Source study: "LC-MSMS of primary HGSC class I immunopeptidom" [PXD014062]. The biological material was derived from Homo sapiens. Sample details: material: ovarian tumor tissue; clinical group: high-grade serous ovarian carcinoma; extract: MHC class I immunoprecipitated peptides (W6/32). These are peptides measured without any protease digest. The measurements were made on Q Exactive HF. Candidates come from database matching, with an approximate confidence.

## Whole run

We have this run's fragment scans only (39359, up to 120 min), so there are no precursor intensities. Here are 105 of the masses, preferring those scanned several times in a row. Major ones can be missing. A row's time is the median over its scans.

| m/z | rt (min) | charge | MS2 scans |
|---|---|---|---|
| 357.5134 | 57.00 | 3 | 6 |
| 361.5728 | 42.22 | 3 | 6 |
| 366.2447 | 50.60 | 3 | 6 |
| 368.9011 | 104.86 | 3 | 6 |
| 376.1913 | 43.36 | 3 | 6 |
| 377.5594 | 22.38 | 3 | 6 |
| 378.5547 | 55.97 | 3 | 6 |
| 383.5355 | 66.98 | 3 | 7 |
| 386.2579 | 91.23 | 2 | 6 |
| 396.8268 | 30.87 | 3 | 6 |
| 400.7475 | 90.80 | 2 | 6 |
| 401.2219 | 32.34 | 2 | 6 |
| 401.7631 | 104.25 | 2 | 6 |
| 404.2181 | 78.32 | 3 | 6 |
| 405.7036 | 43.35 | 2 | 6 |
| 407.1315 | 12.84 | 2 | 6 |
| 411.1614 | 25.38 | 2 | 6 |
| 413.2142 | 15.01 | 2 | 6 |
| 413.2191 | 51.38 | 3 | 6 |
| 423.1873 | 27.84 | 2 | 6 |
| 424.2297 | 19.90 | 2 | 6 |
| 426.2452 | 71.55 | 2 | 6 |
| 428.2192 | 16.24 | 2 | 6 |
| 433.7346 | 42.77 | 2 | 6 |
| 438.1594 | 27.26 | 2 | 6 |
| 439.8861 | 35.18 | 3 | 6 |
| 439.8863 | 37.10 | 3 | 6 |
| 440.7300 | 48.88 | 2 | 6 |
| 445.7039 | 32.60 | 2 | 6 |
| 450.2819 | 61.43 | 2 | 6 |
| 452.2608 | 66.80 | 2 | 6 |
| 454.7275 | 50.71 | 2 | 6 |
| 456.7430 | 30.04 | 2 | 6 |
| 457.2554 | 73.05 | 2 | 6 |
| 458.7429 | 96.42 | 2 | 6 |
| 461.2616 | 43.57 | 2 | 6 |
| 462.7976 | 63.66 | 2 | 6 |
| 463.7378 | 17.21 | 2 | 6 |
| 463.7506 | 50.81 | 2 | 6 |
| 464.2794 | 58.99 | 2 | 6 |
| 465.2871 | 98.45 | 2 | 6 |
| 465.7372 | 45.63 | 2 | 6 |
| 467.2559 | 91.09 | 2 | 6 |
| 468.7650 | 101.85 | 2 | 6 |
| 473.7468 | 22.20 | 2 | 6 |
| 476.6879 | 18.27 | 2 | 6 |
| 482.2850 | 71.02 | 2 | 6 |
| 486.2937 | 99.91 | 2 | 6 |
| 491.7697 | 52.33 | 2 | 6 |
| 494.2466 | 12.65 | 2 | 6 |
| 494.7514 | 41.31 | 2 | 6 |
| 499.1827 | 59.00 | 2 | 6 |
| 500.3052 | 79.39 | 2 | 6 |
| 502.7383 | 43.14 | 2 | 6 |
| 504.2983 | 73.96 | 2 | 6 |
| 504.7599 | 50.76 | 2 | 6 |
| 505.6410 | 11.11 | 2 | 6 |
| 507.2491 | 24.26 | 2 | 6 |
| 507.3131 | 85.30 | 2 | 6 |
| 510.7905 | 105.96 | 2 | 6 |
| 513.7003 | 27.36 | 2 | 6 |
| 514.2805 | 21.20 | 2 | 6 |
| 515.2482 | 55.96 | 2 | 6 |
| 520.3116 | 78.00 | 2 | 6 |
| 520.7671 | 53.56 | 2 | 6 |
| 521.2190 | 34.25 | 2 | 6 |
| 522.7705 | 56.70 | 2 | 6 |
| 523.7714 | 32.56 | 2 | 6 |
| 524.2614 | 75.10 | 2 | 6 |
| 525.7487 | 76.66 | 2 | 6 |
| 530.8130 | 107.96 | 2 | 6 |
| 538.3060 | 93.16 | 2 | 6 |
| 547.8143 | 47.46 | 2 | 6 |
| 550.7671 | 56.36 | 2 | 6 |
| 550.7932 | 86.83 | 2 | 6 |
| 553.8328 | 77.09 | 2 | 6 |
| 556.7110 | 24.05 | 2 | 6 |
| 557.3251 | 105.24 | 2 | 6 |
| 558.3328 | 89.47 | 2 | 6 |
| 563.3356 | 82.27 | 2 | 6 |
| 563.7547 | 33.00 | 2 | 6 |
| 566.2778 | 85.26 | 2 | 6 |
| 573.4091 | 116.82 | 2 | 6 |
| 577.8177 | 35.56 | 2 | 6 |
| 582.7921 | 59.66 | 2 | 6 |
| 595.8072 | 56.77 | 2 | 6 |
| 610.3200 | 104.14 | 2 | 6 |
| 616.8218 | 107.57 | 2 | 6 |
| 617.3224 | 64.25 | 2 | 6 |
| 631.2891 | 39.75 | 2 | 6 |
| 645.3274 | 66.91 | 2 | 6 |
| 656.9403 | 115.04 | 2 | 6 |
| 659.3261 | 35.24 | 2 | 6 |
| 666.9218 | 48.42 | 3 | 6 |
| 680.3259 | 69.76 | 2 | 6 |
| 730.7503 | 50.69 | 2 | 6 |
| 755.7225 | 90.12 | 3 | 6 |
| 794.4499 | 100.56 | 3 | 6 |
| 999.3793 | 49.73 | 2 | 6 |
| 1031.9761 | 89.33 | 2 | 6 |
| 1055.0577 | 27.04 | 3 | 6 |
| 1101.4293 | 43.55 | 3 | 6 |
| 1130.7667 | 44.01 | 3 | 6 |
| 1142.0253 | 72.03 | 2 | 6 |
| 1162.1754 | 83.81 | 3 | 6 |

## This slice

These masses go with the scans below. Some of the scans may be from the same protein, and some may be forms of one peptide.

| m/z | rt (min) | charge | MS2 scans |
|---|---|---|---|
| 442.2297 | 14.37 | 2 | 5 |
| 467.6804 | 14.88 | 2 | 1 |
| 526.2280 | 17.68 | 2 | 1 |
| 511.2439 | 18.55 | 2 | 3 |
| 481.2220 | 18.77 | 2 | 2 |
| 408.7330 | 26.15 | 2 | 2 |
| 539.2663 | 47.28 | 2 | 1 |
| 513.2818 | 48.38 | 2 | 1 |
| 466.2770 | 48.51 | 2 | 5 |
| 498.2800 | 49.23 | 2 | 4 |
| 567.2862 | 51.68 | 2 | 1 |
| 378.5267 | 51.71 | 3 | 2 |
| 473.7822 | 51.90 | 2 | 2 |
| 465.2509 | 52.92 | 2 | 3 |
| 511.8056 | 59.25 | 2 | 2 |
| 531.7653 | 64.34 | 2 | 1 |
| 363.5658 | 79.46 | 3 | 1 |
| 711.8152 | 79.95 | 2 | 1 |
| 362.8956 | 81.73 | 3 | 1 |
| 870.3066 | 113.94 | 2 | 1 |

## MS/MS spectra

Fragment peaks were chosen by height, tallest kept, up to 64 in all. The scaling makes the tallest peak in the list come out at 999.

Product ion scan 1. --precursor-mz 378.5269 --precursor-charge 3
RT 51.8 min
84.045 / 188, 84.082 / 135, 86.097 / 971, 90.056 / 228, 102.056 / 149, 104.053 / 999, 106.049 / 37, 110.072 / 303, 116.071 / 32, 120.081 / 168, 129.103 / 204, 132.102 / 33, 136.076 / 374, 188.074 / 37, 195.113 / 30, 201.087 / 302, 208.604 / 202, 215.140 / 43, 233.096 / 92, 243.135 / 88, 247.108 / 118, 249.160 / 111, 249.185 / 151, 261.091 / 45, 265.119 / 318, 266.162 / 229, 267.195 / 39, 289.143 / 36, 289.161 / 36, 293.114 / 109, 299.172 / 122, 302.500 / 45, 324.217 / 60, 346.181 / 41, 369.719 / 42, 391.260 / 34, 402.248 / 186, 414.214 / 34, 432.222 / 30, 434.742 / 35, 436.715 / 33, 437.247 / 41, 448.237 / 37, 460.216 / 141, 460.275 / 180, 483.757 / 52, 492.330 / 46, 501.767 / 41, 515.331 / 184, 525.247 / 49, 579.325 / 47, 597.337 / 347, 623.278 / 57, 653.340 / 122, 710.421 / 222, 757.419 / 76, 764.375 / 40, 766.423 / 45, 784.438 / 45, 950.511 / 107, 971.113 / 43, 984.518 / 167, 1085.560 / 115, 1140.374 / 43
Peak labels:
104.05  imm. M
86.10  imm. L/I
136.08  imm. Y
597.34  y5
265.12  int EY-CO
110.07  imm. H
201.09  y2-H2O
266.16  int HK
90.06  y1
710.42  y6
84.05  imm. E-H2O
460.28  y4
984.52  y8-H2O
102.06  imm. E
84.08  imm. K-NH3
299.17  y5²⁺
293.11  int EY
233.10  a2
243.14  int IE
579.33  y5-H2O
492.33  int IHKI
261.09  b2
215.14  int IE-CO
501.77  y8²⁺
437.25  y7²⁺
414.21  int YIH
Match: MEYIHKIEA
Match confidence: 99%
Source protein: Rho guanine nucleotide exchange factor 12 (ARHGEF12, Q9NZN5)

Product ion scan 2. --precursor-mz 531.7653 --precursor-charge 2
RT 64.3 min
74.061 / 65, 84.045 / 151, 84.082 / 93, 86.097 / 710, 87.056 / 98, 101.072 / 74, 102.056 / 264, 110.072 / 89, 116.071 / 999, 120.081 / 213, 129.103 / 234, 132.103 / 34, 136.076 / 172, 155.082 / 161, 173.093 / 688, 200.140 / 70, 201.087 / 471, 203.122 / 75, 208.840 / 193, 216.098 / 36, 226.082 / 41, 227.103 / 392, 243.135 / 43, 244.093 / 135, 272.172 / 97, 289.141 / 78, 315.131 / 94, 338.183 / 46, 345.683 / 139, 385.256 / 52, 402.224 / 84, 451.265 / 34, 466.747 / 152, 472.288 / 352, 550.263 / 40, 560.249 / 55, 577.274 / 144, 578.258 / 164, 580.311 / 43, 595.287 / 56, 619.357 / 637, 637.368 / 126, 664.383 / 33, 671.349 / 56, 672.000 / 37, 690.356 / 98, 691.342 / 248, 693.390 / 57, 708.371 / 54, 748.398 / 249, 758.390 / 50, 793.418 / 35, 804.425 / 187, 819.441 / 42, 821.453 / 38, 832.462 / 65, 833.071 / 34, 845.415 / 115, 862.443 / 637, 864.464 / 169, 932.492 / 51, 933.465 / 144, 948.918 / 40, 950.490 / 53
Peak labels:
116.07  y1
86.10  imm. L/I
173.09  a2
619.36  y5
862.44  y7
201.09  b2
472.29  y4
102.06  imm. E
748.40  y6
120.08  imm. F
84.05  imm. E-H2O
244.09  int EN
845.42  y7-NH3
87.06  imm. N
272.17  y2
315.13  b3
385.26  y3
226.08  int EN-H2O
216.10  int EN-CO
Match: AENEFSLRP
Match confidence: 99%
Source protein: Transcription factor ETV6 (ETV6, P41212)

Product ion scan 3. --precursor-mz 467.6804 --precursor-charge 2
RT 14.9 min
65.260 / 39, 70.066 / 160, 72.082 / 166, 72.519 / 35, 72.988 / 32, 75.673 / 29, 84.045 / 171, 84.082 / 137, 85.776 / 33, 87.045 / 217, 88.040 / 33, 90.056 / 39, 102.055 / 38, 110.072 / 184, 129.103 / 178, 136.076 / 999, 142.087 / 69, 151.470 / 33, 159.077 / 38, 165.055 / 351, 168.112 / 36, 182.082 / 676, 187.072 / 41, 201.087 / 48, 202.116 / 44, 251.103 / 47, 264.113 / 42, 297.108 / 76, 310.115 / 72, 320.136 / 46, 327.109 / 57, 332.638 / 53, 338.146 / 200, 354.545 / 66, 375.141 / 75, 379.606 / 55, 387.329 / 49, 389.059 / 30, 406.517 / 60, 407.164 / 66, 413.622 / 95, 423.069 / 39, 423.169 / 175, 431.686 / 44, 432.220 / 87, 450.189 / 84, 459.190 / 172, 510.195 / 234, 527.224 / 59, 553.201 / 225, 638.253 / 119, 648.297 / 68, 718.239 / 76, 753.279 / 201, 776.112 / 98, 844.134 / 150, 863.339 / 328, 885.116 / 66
Peak labels:
136.08  imm. Y
182.08  y1
510.20  b5
753.28  b7
338.15  b3
110.07  imm. H
84.05  imm. E-H2O
638.25  b6
297.11  y2
310.12  int HGD
201.09  b2
320.14  b3-H2O
102.06  imm. E
88.04  imm. D
Match: AEHGDQDY
Match confidence: 98%
Source protein: Bax inhibitor 1 (TMBIM6, P55061)

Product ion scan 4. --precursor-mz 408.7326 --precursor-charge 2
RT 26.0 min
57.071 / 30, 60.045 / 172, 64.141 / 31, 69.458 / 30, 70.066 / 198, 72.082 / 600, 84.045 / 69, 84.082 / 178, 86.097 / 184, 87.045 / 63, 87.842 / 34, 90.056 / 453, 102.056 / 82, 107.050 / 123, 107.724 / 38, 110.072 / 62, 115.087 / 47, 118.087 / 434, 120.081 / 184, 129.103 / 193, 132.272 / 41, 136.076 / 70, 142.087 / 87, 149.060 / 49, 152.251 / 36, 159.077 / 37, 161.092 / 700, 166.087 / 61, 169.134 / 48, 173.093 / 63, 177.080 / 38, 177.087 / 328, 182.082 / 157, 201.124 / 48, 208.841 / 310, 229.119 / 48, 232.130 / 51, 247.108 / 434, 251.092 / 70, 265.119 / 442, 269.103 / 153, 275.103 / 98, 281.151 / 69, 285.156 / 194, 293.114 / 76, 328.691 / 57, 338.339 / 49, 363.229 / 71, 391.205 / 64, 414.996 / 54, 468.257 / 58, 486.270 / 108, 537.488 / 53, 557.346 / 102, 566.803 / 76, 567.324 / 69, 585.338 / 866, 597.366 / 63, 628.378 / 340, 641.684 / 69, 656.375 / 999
Peak labels: none
Match: unidentified

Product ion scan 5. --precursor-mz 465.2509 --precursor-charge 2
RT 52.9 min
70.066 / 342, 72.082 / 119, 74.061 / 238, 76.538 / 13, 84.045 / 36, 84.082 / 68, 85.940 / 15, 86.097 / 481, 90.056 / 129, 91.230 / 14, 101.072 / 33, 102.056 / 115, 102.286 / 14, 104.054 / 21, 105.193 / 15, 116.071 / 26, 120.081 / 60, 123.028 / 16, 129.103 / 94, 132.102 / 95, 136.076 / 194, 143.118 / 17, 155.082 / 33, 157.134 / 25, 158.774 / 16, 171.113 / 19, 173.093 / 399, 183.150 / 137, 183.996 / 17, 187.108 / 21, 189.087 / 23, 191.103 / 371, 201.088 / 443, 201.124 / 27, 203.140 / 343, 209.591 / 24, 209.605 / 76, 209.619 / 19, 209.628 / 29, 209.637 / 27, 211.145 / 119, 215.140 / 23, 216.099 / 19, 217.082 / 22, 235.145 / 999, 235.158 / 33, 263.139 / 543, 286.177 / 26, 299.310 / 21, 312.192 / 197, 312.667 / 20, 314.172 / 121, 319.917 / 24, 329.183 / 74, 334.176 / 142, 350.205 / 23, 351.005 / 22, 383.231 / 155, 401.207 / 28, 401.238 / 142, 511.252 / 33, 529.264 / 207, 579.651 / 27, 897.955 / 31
Peak labels:
86.10  imm. L/I
201.09  b2
173.09  a2
191.10  y2
70.07  imm. P
74.06  imm. T
529.26  b5
312.19  int PLT
383.23  y4-H2O
401.24  y4
90.06  y1
314.17  b3
102.06  imm. E
329.18  int LSQ
84.05  imm. E-H2O
511.25  b5-H2O
101.07  imm. Q
401.21  b4
286.18  a3
Match: AELSQPLTA
Match confidence: 99%
Source protein: Retinoblastoma-binding protein 5 (RBBP5, Q15291)

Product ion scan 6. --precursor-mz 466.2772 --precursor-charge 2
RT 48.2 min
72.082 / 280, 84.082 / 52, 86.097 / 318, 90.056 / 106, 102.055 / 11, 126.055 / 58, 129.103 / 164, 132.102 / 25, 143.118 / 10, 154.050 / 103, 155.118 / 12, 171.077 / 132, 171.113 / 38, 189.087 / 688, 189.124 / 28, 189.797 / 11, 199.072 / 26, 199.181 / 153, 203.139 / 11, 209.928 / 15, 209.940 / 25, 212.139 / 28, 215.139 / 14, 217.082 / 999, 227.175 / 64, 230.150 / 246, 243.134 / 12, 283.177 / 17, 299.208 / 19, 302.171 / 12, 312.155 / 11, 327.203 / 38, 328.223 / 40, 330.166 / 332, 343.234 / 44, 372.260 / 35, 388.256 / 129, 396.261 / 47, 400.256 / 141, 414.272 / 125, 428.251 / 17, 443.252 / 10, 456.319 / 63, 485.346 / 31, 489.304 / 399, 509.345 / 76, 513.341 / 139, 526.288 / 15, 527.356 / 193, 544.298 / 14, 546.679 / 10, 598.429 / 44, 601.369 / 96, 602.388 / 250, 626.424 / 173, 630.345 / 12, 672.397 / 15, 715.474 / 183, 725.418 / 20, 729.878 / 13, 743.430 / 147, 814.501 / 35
Peak labels:
217.08  b2
189.09  a2
489.30  y5
330.17  b3
86.10  imm. L/I
72.08  imm. V
602.39  y6
230.15  int TK
715.47  y7
199.18  int LI-CO
743.43  b7
400.26  int TKAV
388.26  y4
414.27  int ITKA
90.06  y1
227.18  int LI
456.32  int LITK
84.08  imm. K-NH3
343.23  int ITK
328.22  int LIT
171.11  y2-H2O
189.12  y2
212.14  int TK-H2O
199.07  b2-H2O
725.42  b7-H2O
299.21  int KAV
526.29  b5-H2O
672.40  b6
544.30  b5
215.14  int IT
302.17  a3
243.13  int EL
312.16  b3-H2O
102.06  imm. E
443.25  b4
Match: SELITKAVA
Match confidence: 99%
Source protein: Histone H1.4 (H1-4, P10412) (or a close relative)

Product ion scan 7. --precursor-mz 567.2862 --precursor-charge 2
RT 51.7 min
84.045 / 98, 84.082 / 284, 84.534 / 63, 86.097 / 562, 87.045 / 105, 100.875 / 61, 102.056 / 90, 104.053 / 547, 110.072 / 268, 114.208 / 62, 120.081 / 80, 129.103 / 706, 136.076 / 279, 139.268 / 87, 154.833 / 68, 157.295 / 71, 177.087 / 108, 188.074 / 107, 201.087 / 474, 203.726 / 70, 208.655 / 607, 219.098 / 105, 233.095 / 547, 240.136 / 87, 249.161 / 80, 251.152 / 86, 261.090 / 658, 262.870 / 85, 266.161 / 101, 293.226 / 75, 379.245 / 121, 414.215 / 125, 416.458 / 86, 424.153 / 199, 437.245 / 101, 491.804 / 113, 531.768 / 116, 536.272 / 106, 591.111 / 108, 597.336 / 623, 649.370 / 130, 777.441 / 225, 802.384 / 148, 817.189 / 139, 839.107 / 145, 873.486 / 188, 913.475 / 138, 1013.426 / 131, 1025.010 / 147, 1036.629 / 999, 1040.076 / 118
The same neutral mass as scan 1, in a different charge state and at about the same time. Recurring here: that scan's b2, y5 and y7²⁺.
Peak labels:
261.09  b2
597.34  y5
86.10  imm. L/I
104.05  imm. M
233.10  a2
201.09  y2-H2O
84.08  imm. K-NH3
136.08  imm. Y
110.07  imm. H
424.15  b3
873.49  y7
802.38  b6
414.22  int YIH
379.25  int IHK
219.10  y2
266.16  int HK
437.25  y7²⁺
84.05  imm. E-H2O
102.06  imm. E
251.15  int IH
Match: MEYIHKIEA
Match confidence: 99%
Source protein: Rho guanine nucleotide exchange factor 12 (ARHGEF12, Q9NZN5)

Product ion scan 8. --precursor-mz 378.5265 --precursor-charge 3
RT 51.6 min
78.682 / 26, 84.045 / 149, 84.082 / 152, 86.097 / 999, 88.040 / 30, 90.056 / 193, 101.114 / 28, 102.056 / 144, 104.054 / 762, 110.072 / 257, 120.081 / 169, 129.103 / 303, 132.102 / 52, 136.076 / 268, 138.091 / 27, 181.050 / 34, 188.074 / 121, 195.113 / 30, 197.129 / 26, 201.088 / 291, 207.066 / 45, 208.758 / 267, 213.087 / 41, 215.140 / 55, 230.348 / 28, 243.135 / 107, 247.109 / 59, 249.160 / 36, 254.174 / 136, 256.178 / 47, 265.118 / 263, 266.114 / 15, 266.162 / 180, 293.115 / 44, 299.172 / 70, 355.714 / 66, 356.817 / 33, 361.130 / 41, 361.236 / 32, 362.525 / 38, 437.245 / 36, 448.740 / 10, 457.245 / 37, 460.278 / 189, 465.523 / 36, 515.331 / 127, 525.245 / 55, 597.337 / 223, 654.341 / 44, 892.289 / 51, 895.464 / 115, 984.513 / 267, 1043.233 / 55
The same precursor as scan 1 and at about the same time. Shared peaks include scan 1's y1, y4, y5, y5²⁺ and y7²⁺.
Peak labels:
86.10  imm. L/I
104.05  imm. M
201.09  y2-H2O
136.08  imm. Y
984.51  y8-H2O
265.12  int EY-CO
110.07  imm. H
597.34  y5
90.06  y1
460.28  y4
266.16  int HK
84.08  imm. K-NH3
84.05  imm. E-H2O
102.06  imm. E
243.14  int IE
299.17  y5²⁺
355.71  y6²⁺
215.14  int IE-CO
293.12  int EY
437.25  y7²⁺
Match: MEYIHKIEA
Match confidence: 99%
Source protein: Rho guanine nucleotide exchange factor 12 (ARHGEF12, Q9NZN5)

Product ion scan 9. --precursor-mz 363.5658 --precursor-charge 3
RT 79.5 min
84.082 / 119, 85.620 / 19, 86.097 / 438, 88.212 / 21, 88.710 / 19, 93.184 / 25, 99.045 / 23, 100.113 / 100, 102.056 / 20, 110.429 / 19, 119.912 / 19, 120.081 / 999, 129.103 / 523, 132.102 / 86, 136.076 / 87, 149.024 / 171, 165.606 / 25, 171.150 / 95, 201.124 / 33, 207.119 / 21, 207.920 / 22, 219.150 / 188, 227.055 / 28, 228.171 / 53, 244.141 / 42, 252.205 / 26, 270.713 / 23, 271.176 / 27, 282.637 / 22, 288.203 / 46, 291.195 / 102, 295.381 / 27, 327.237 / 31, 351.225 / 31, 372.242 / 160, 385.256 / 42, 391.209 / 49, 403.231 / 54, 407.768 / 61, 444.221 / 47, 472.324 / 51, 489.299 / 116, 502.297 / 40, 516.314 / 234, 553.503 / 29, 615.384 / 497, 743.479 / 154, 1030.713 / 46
Peak labels:
120.08  imm. F
615.38  y5
86.10  imm. L/I
516.31  y4
219.15  a2
372.24  y6²⁺
743.48  y6
84.08  imm. K-NH3
132.10  y1
403.23  y3
228.17  int VK
288.20  y2
327.24  int VVK
271.18  y2-NH3
Match: FVVKVIDRL
Match confidence: 99%
Source protein: Collagen alpha-1(VI) chain (COL6A1, P12109)

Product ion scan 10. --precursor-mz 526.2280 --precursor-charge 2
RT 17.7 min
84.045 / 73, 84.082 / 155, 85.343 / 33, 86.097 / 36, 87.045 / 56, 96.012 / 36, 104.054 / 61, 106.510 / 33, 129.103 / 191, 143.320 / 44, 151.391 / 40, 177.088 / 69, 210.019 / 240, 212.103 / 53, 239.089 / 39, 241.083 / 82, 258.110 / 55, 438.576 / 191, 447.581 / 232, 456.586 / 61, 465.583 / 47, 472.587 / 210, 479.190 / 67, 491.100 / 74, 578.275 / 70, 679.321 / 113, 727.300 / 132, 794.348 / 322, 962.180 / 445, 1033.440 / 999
Peak labels:
794.35  y7
727.30  b6-NH3
679.32  y6
241.08  b2-NH3
84.05  imm. E-H2O
578.28  y5
177.09  y2
104.05  imm. M
258.11  b2
Match: QEDTNRMSA
Match confidence: 99%
Source protein: Unconventional myosin-IXa (MYO9A, B2RTY4)

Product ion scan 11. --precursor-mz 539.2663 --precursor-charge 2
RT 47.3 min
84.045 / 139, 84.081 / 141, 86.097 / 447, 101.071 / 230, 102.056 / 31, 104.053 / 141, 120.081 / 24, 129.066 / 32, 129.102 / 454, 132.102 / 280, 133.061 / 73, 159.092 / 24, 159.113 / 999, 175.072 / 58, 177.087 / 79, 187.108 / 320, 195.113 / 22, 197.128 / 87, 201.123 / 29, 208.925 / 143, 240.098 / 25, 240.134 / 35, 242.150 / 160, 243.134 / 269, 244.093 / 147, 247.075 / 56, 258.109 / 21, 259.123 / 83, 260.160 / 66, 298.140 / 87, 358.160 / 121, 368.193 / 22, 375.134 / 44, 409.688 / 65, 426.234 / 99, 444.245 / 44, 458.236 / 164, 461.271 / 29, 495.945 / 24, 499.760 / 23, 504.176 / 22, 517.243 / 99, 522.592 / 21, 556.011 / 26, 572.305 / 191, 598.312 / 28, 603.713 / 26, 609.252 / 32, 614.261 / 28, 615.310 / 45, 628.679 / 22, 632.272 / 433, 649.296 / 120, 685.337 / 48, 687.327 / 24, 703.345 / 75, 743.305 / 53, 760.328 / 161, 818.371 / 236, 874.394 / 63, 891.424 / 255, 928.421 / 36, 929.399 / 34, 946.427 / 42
Peak labels:
159.11  a2
86.10  imm. L/I
187.11  b2
132.10  y1
243.13  y2-NH3
891.42  y7
818.37  b7
101.07  imm. Q
572.31  b5
242.15  y2-H2O
244.09  int DQ
104.05  imm. M
84.08  imm. K-NH3
84.05  imm. E-H2O
358.16  y3-NH3
426.23  b4-H2O
517.24  int KEQM
703.35  b6
260.16  y2
409.69  b7²⁺
874.39  y7-NH3
247.08  int MD
685.34  b6-H2O
444.25  b4
375.13  int QMD
946.43  b8
928.42  b8-H2O
929.40  b8-NH3
102.06  imm. E
240.10  int EQ-H2O
504.18  int EQMD
258.11  int EQ
Match: SVKEQMDQI
Match confidence: 99%
Source protein: Exocyst complex component 1 (EXOC1, Q9NV70)

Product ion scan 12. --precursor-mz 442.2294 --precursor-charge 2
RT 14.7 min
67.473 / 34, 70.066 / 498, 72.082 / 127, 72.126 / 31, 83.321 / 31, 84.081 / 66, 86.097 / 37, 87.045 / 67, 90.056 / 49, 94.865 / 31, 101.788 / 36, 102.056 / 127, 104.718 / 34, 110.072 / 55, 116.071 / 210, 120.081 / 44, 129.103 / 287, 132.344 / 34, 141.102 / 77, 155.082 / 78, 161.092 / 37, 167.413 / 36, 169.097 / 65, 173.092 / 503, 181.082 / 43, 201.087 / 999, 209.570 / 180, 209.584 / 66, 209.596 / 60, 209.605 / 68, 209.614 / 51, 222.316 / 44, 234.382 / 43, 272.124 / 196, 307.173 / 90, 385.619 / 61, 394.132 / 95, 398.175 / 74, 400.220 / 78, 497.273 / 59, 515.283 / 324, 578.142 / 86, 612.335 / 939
Peak labels:
201.09  b2
612.34  y6
173.09  a2
70.07  imm. P
272.12  b3
102.06  imm. E
400.22  b4
84.08  imm. K-NH3
497.27  b5
90.06  y1
161.09  y2
Match: AEAKPPEAA
Match confidence: 95%
Source protein: Rho guanine nucleotide exchange factor 17 (ARHGEF17, Q96PE2)

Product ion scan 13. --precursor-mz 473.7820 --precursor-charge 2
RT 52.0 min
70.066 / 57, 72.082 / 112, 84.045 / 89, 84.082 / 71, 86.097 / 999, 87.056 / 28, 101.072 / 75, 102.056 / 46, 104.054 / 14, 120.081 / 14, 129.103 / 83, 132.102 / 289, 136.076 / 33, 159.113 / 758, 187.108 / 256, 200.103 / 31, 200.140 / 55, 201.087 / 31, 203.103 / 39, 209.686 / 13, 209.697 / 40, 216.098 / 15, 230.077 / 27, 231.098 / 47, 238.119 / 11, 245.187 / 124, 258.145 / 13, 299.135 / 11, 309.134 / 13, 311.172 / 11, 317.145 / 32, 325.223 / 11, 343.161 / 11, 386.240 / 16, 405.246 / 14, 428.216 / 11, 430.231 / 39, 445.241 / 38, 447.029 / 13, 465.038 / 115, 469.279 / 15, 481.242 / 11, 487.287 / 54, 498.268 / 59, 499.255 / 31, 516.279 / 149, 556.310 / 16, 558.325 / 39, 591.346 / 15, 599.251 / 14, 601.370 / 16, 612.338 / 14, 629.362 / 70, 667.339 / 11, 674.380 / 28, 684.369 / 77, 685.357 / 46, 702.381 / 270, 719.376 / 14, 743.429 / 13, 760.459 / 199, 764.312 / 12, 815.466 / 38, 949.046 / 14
Peak labels:
86.10  imm. L/I
159.11  a2
132.10  y1
702.38  b7
187.11  b2
760.46  y7
245.19  y2
72.08  imm. V
84.05  imm. Q-NH3
684.37  b7-H2O
101.07  imm. Q
84.08  imm. K-NH3
200.14  int AK
487.29  b5
685.36  b7-NH3
430.23  int TSQL
815.47  b8
445.24  int KTSQ
317.15  int TSQ
674.38  a7
556.31  b6-H2O
386.24  b4
469.28  b5-H2O
216.10  int SQ
258.15  b3
743.43  y7-NH3
299.14  int TSQ-H2O
Match: SVAKTSQLL
Match confidence: 99%
Source protein: Regulator of nonsense transcripts 1 (UPF1, Q92900)

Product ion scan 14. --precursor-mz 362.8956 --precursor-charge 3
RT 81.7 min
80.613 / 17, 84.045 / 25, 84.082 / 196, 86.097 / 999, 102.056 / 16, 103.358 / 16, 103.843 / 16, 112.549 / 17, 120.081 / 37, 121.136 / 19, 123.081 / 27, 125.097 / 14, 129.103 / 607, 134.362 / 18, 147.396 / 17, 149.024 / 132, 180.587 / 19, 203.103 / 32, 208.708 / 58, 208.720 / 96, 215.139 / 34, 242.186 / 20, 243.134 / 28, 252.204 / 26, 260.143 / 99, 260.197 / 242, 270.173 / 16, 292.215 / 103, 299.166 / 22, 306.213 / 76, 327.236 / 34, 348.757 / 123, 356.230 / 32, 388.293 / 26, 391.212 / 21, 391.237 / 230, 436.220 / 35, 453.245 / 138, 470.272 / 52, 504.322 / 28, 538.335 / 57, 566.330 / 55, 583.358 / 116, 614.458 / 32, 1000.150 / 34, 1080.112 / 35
Peak labels:
86.10  imm. L/I
260.20  y2
391.24  y3
84.08  imm. K-NH3
453.25  b4-NH3
583.36  b5
260.14  int MK
566.33  b5-NH3
470.27  b4
356.23  b3
504.32  y4
84.05  imm. Q-NH3
242.19  y2-H2O
Match: KQVNILMKL
Match confidence: 99%
Source protein: Exocyst complex component 1 (EXOC1, Q9NV70)

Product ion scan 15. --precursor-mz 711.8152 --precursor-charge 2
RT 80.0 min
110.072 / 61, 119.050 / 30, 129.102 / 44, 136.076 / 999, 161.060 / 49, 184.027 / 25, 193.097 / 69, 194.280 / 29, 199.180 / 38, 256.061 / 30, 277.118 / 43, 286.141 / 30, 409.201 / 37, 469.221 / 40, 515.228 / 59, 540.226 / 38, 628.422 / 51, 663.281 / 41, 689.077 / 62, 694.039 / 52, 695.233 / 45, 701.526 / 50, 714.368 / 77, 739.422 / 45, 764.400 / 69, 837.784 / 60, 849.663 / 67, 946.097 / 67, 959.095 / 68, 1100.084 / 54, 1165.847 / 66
Peak labels: none
Match: no peptide assigned

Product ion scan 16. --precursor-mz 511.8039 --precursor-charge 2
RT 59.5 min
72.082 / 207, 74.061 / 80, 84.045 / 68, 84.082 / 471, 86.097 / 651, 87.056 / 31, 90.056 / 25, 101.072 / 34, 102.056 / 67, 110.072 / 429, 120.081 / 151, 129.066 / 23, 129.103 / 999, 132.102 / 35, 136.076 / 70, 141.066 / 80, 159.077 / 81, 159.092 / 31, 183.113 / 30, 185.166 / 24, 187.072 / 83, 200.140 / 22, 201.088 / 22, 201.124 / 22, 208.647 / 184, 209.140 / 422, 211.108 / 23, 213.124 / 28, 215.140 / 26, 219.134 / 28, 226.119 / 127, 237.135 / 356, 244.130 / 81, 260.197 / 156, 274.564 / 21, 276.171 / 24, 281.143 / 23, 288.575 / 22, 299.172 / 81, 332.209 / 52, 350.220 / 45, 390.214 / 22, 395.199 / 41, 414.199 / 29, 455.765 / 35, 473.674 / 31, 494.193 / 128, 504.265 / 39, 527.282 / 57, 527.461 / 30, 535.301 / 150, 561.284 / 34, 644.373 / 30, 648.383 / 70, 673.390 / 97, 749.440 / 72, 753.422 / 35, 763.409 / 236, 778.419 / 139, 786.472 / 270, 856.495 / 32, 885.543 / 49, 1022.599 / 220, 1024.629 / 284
Peak labels:
86.10  imm. L/I
84.08  imm. K-NH3
110.07  imm. H
209.14  a2
237.14  b2
786.47  y7
763.41  b7
1022.60  parent
72.08  imm. V
260.20  y2
535.30  b5
673.39  y6
244.13  int DK
299.17  int IGQ
648.38  b6
84.05  imm. Q-NH3
332.21  b3-H2O
885.54  y8
350.22  b3
132.10  y1
101.07  imm. Q
414.20  int GQLD
Match: HVIGQLDKL
Match confidence: 99%
Source protein: Zinc transporter 6 (SLC30A6, Q6NXT4)

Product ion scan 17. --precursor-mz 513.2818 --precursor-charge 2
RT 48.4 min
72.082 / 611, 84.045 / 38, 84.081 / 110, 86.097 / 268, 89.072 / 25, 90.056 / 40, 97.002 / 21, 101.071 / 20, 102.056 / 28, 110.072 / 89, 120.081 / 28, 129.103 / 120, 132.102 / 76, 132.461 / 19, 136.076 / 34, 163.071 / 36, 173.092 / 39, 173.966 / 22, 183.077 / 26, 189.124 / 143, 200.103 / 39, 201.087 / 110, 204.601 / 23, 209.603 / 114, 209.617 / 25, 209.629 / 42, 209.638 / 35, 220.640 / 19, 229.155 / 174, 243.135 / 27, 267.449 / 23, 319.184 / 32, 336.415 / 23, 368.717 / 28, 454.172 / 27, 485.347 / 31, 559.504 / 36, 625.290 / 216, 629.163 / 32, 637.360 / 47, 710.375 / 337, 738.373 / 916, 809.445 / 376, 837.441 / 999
Peak labels:
837.44  b7
738.37  b6
72.08  imm. V
809.45  a7
710.38  a6
86.10  imm. L/I
625.29  b5
189.12  y2
201.09  b2
110.07  imm. H
90.06  y1
173.09  a2
84.05  imm. E-H2O
102.06  imm. E
183.08  b2-H2O
Match: AEHRMLVVA
Match confidence: 98%
Source protein: E3 ubiquitin-protein ligase UBR5 (UBR5, O95071)

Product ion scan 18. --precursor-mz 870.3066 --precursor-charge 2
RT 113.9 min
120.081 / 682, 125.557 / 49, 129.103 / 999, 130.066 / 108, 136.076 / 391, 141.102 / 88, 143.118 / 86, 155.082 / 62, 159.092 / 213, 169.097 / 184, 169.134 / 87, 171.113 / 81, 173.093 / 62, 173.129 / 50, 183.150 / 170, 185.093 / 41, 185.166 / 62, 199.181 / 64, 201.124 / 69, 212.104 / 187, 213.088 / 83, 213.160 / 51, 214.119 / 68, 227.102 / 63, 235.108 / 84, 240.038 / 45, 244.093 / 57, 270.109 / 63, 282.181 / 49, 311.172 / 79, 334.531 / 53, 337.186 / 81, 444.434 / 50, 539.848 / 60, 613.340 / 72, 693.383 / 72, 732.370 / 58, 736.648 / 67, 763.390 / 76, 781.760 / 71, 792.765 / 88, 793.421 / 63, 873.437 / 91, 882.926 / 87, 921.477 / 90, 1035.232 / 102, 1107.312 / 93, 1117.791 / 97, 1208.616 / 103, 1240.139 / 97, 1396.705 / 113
Peak labels: none
Match: not identified

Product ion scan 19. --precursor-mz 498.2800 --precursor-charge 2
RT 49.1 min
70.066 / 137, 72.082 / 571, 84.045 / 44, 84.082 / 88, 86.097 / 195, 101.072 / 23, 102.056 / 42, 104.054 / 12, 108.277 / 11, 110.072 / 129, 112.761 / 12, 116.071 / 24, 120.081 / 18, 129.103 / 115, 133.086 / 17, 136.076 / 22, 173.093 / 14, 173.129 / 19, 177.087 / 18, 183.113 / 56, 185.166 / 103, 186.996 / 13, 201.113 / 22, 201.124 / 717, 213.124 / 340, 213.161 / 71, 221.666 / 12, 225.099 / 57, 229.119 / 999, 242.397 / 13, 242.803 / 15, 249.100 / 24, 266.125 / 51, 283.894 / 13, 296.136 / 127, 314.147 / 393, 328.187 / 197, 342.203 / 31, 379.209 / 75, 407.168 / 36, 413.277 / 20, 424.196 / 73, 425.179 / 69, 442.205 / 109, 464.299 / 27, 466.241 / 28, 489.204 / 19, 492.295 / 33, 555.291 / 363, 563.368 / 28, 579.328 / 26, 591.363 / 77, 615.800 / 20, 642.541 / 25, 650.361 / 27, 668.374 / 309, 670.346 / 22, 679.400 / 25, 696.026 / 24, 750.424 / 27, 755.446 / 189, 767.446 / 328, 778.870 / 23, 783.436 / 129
Peak labels:
229.12  b2
201.12  a2
72.08  imm. V
314.15  y3
555.29  y5
767.45  y7
668.37  y6
328.19  b3
86.10  imm. L/I
110.07  imm. H
296.14  y3-H2O
442.21  y4
185.17  int VI-CO
379.21  int LQH
424.20  y4-H2O
213.16  int VI
425.18  y4-NH3
225.10  int HS
266.13  int QH
84.05  imm. E-H2O
102.06  imm. E
492.30  int ILQH
342.20  int EVI
466.24  int LQHS
750.42  y7-NH3
650.36  y6-H2O
101.07  imm. Q
177.09  y2
Match: VEVILQHSA
Match confidence: 99%
Source protein: Laminin subunit beta-1 (LAMB1, P07942)

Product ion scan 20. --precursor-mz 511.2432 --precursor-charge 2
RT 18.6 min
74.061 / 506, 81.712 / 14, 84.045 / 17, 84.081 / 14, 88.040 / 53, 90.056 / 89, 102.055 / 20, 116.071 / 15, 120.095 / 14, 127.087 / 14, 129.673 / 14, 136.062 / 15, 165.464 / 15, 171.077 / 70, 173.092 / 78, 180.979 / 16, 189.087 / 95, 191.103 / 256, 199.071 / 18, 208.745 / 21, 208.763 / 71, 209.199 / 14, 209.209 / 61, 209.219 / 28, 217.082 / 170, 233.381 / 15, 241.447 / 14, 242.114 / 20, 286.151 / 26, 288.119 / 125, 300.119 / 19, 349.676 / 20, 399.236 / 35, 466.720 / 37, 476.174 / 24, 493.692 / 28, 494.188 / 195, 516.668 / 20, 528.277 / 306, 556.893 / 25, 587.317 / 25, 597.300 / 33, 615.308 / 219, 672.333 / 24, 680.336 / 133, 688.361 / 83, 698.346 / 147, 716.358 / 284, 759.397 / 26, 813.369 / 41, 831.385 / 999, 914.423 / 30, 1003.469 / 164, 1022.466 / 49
Peak labels:
831.39  b7
74.06  imm. T
528.28  b4
716.36  b6
191.10  y2
615.31  b5
217.08  int ES
698.35  b6-H2O
288.12  y3-H2O
189.09  int ST
90.06  y1
688.36  a6
173.09  y2-H2O
171.08  int ST-H2O
88.04  imm. D
813.37  b7-H2O
466.72  b8²⁺
399.24  b3
597.30  b5-H2O
914.42  b8-H2O
286.15  b2
587.32  a5
102.06  imm. E
349.68  b6-H2O²⁺
199.07  int ES-H2O
84.05  imm. E-H2O
Match: REIESTDTA
Match confidence: 99%
Source protein: Exocyst complex component 6B (EXOC6B, Q9Y2D4)

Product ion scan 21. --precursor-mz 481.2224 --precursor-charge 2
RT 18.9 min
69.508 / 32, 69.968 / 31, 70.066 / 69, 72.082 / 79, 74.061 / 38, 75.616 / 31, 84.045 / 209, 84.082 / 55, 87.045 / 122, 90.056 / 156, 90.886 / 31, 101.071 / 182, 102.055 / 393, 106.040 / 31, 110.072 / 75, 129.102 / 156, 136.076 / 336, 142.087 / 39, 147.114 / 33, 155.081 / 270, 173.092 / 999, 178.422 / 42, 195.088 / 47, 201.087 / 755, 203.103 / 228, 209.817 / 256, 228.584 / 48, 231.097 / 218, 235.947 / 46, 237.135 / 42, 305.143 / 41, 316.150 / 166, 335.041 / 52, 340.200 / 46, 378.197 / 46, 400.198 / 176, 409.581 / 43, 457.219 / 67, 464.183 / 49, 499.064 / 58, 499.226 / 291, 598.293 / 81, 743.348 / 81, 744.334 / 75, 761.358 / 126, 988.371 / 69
Peak labels:
173.09  a2
201.09  b2
102.06  imm. E
136.08  imm. Y
499.23  y5
84.05  imm. E-H2O
101.07  imm. Q
400.20  int YVH
90.06  y1
761.36  y7
598.29  y6
743.35  y7-H2O
72.08  imm. V
744.33  b7
110.07  imm. H
457.22  int YVHG
195.09  int HG
237.14  int VH
305.14  y3
Match: AEYVHGSQA
Match confidence: 99%
Source protein: Tripartite motif-containing protein 44 (TRIM44, Q96DX7)

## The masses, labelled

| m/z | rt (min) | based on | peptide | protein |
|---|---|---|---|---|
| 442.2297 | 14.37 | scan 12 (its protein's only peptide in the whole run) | AEAKPPEAA | ARHGEF17 (rests on one peptide) |
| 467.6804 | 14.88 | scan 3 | AEHGDQDY | TMBIM6 |
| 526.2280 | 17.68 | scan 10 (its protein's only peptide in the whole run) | QEDTNRMSA | MYO9A (rests on one peptide) |
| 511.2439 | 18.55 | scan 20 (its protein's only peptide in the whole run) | REIESTDTA | EXOC6B (rests on one peptide) |
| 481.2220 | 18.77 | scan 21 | AEYVHGSQA | TRIM44 |
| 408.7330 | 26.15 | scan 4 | unassigned | - |
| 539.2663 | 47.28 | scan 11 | SVKEQMDQI | EXOC1 |
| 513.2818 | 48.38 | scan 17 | AEHRMLVVA | UBR5 |
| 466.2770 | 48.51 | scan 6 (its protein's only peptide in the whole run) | SELITKAVA | H1-4 (or a close relative) (rests on one peptide) |
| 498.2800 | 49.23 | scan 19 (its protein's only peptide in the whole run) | VEVILQHSA | LAMB1 (rests on one peptide) |
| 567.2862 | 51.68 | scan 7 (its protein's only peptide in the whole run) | MEYIHKIEA | ARHGEF12 (rests on one peptide) |
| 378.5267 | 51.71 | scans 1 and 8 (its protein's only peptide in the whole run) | MEYIHKIEA | ARHGEF12 (rests on one peptide) |
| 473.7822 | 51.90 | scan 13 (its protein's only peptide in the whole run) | SVAKTSQLL | UPF1 (rests on one peptide) |
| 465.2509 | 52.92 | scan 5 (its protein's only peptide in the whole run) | AELSQPLTA | RBBP5 (rests on one peptide) |
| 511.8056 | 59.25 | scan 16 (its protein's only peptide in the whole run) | HVIGQLDKL | SLC30A6 (rests on one peptide) |
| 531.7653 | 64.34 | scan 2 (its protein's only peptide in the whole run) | AENEFSLRP | ETV6 (rests on one peptide) |
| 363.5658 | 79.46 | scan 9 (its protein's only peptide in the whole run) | FVVKVIDRL | COL6A1 (rests on one peptide) |
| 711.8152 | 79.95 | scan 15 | unassigned | - |
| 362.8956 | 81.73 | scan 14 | KQVNILMKL | EXOC1 |
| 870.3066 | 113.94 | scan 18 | unassigned | - |

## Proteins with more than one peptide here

- Scans 11 and 14: 2 peptides of Exocyst complex component 1 (EXOC1, Q9NV70). These scans cover residues 212-220 and 244-252 of its 894 residues.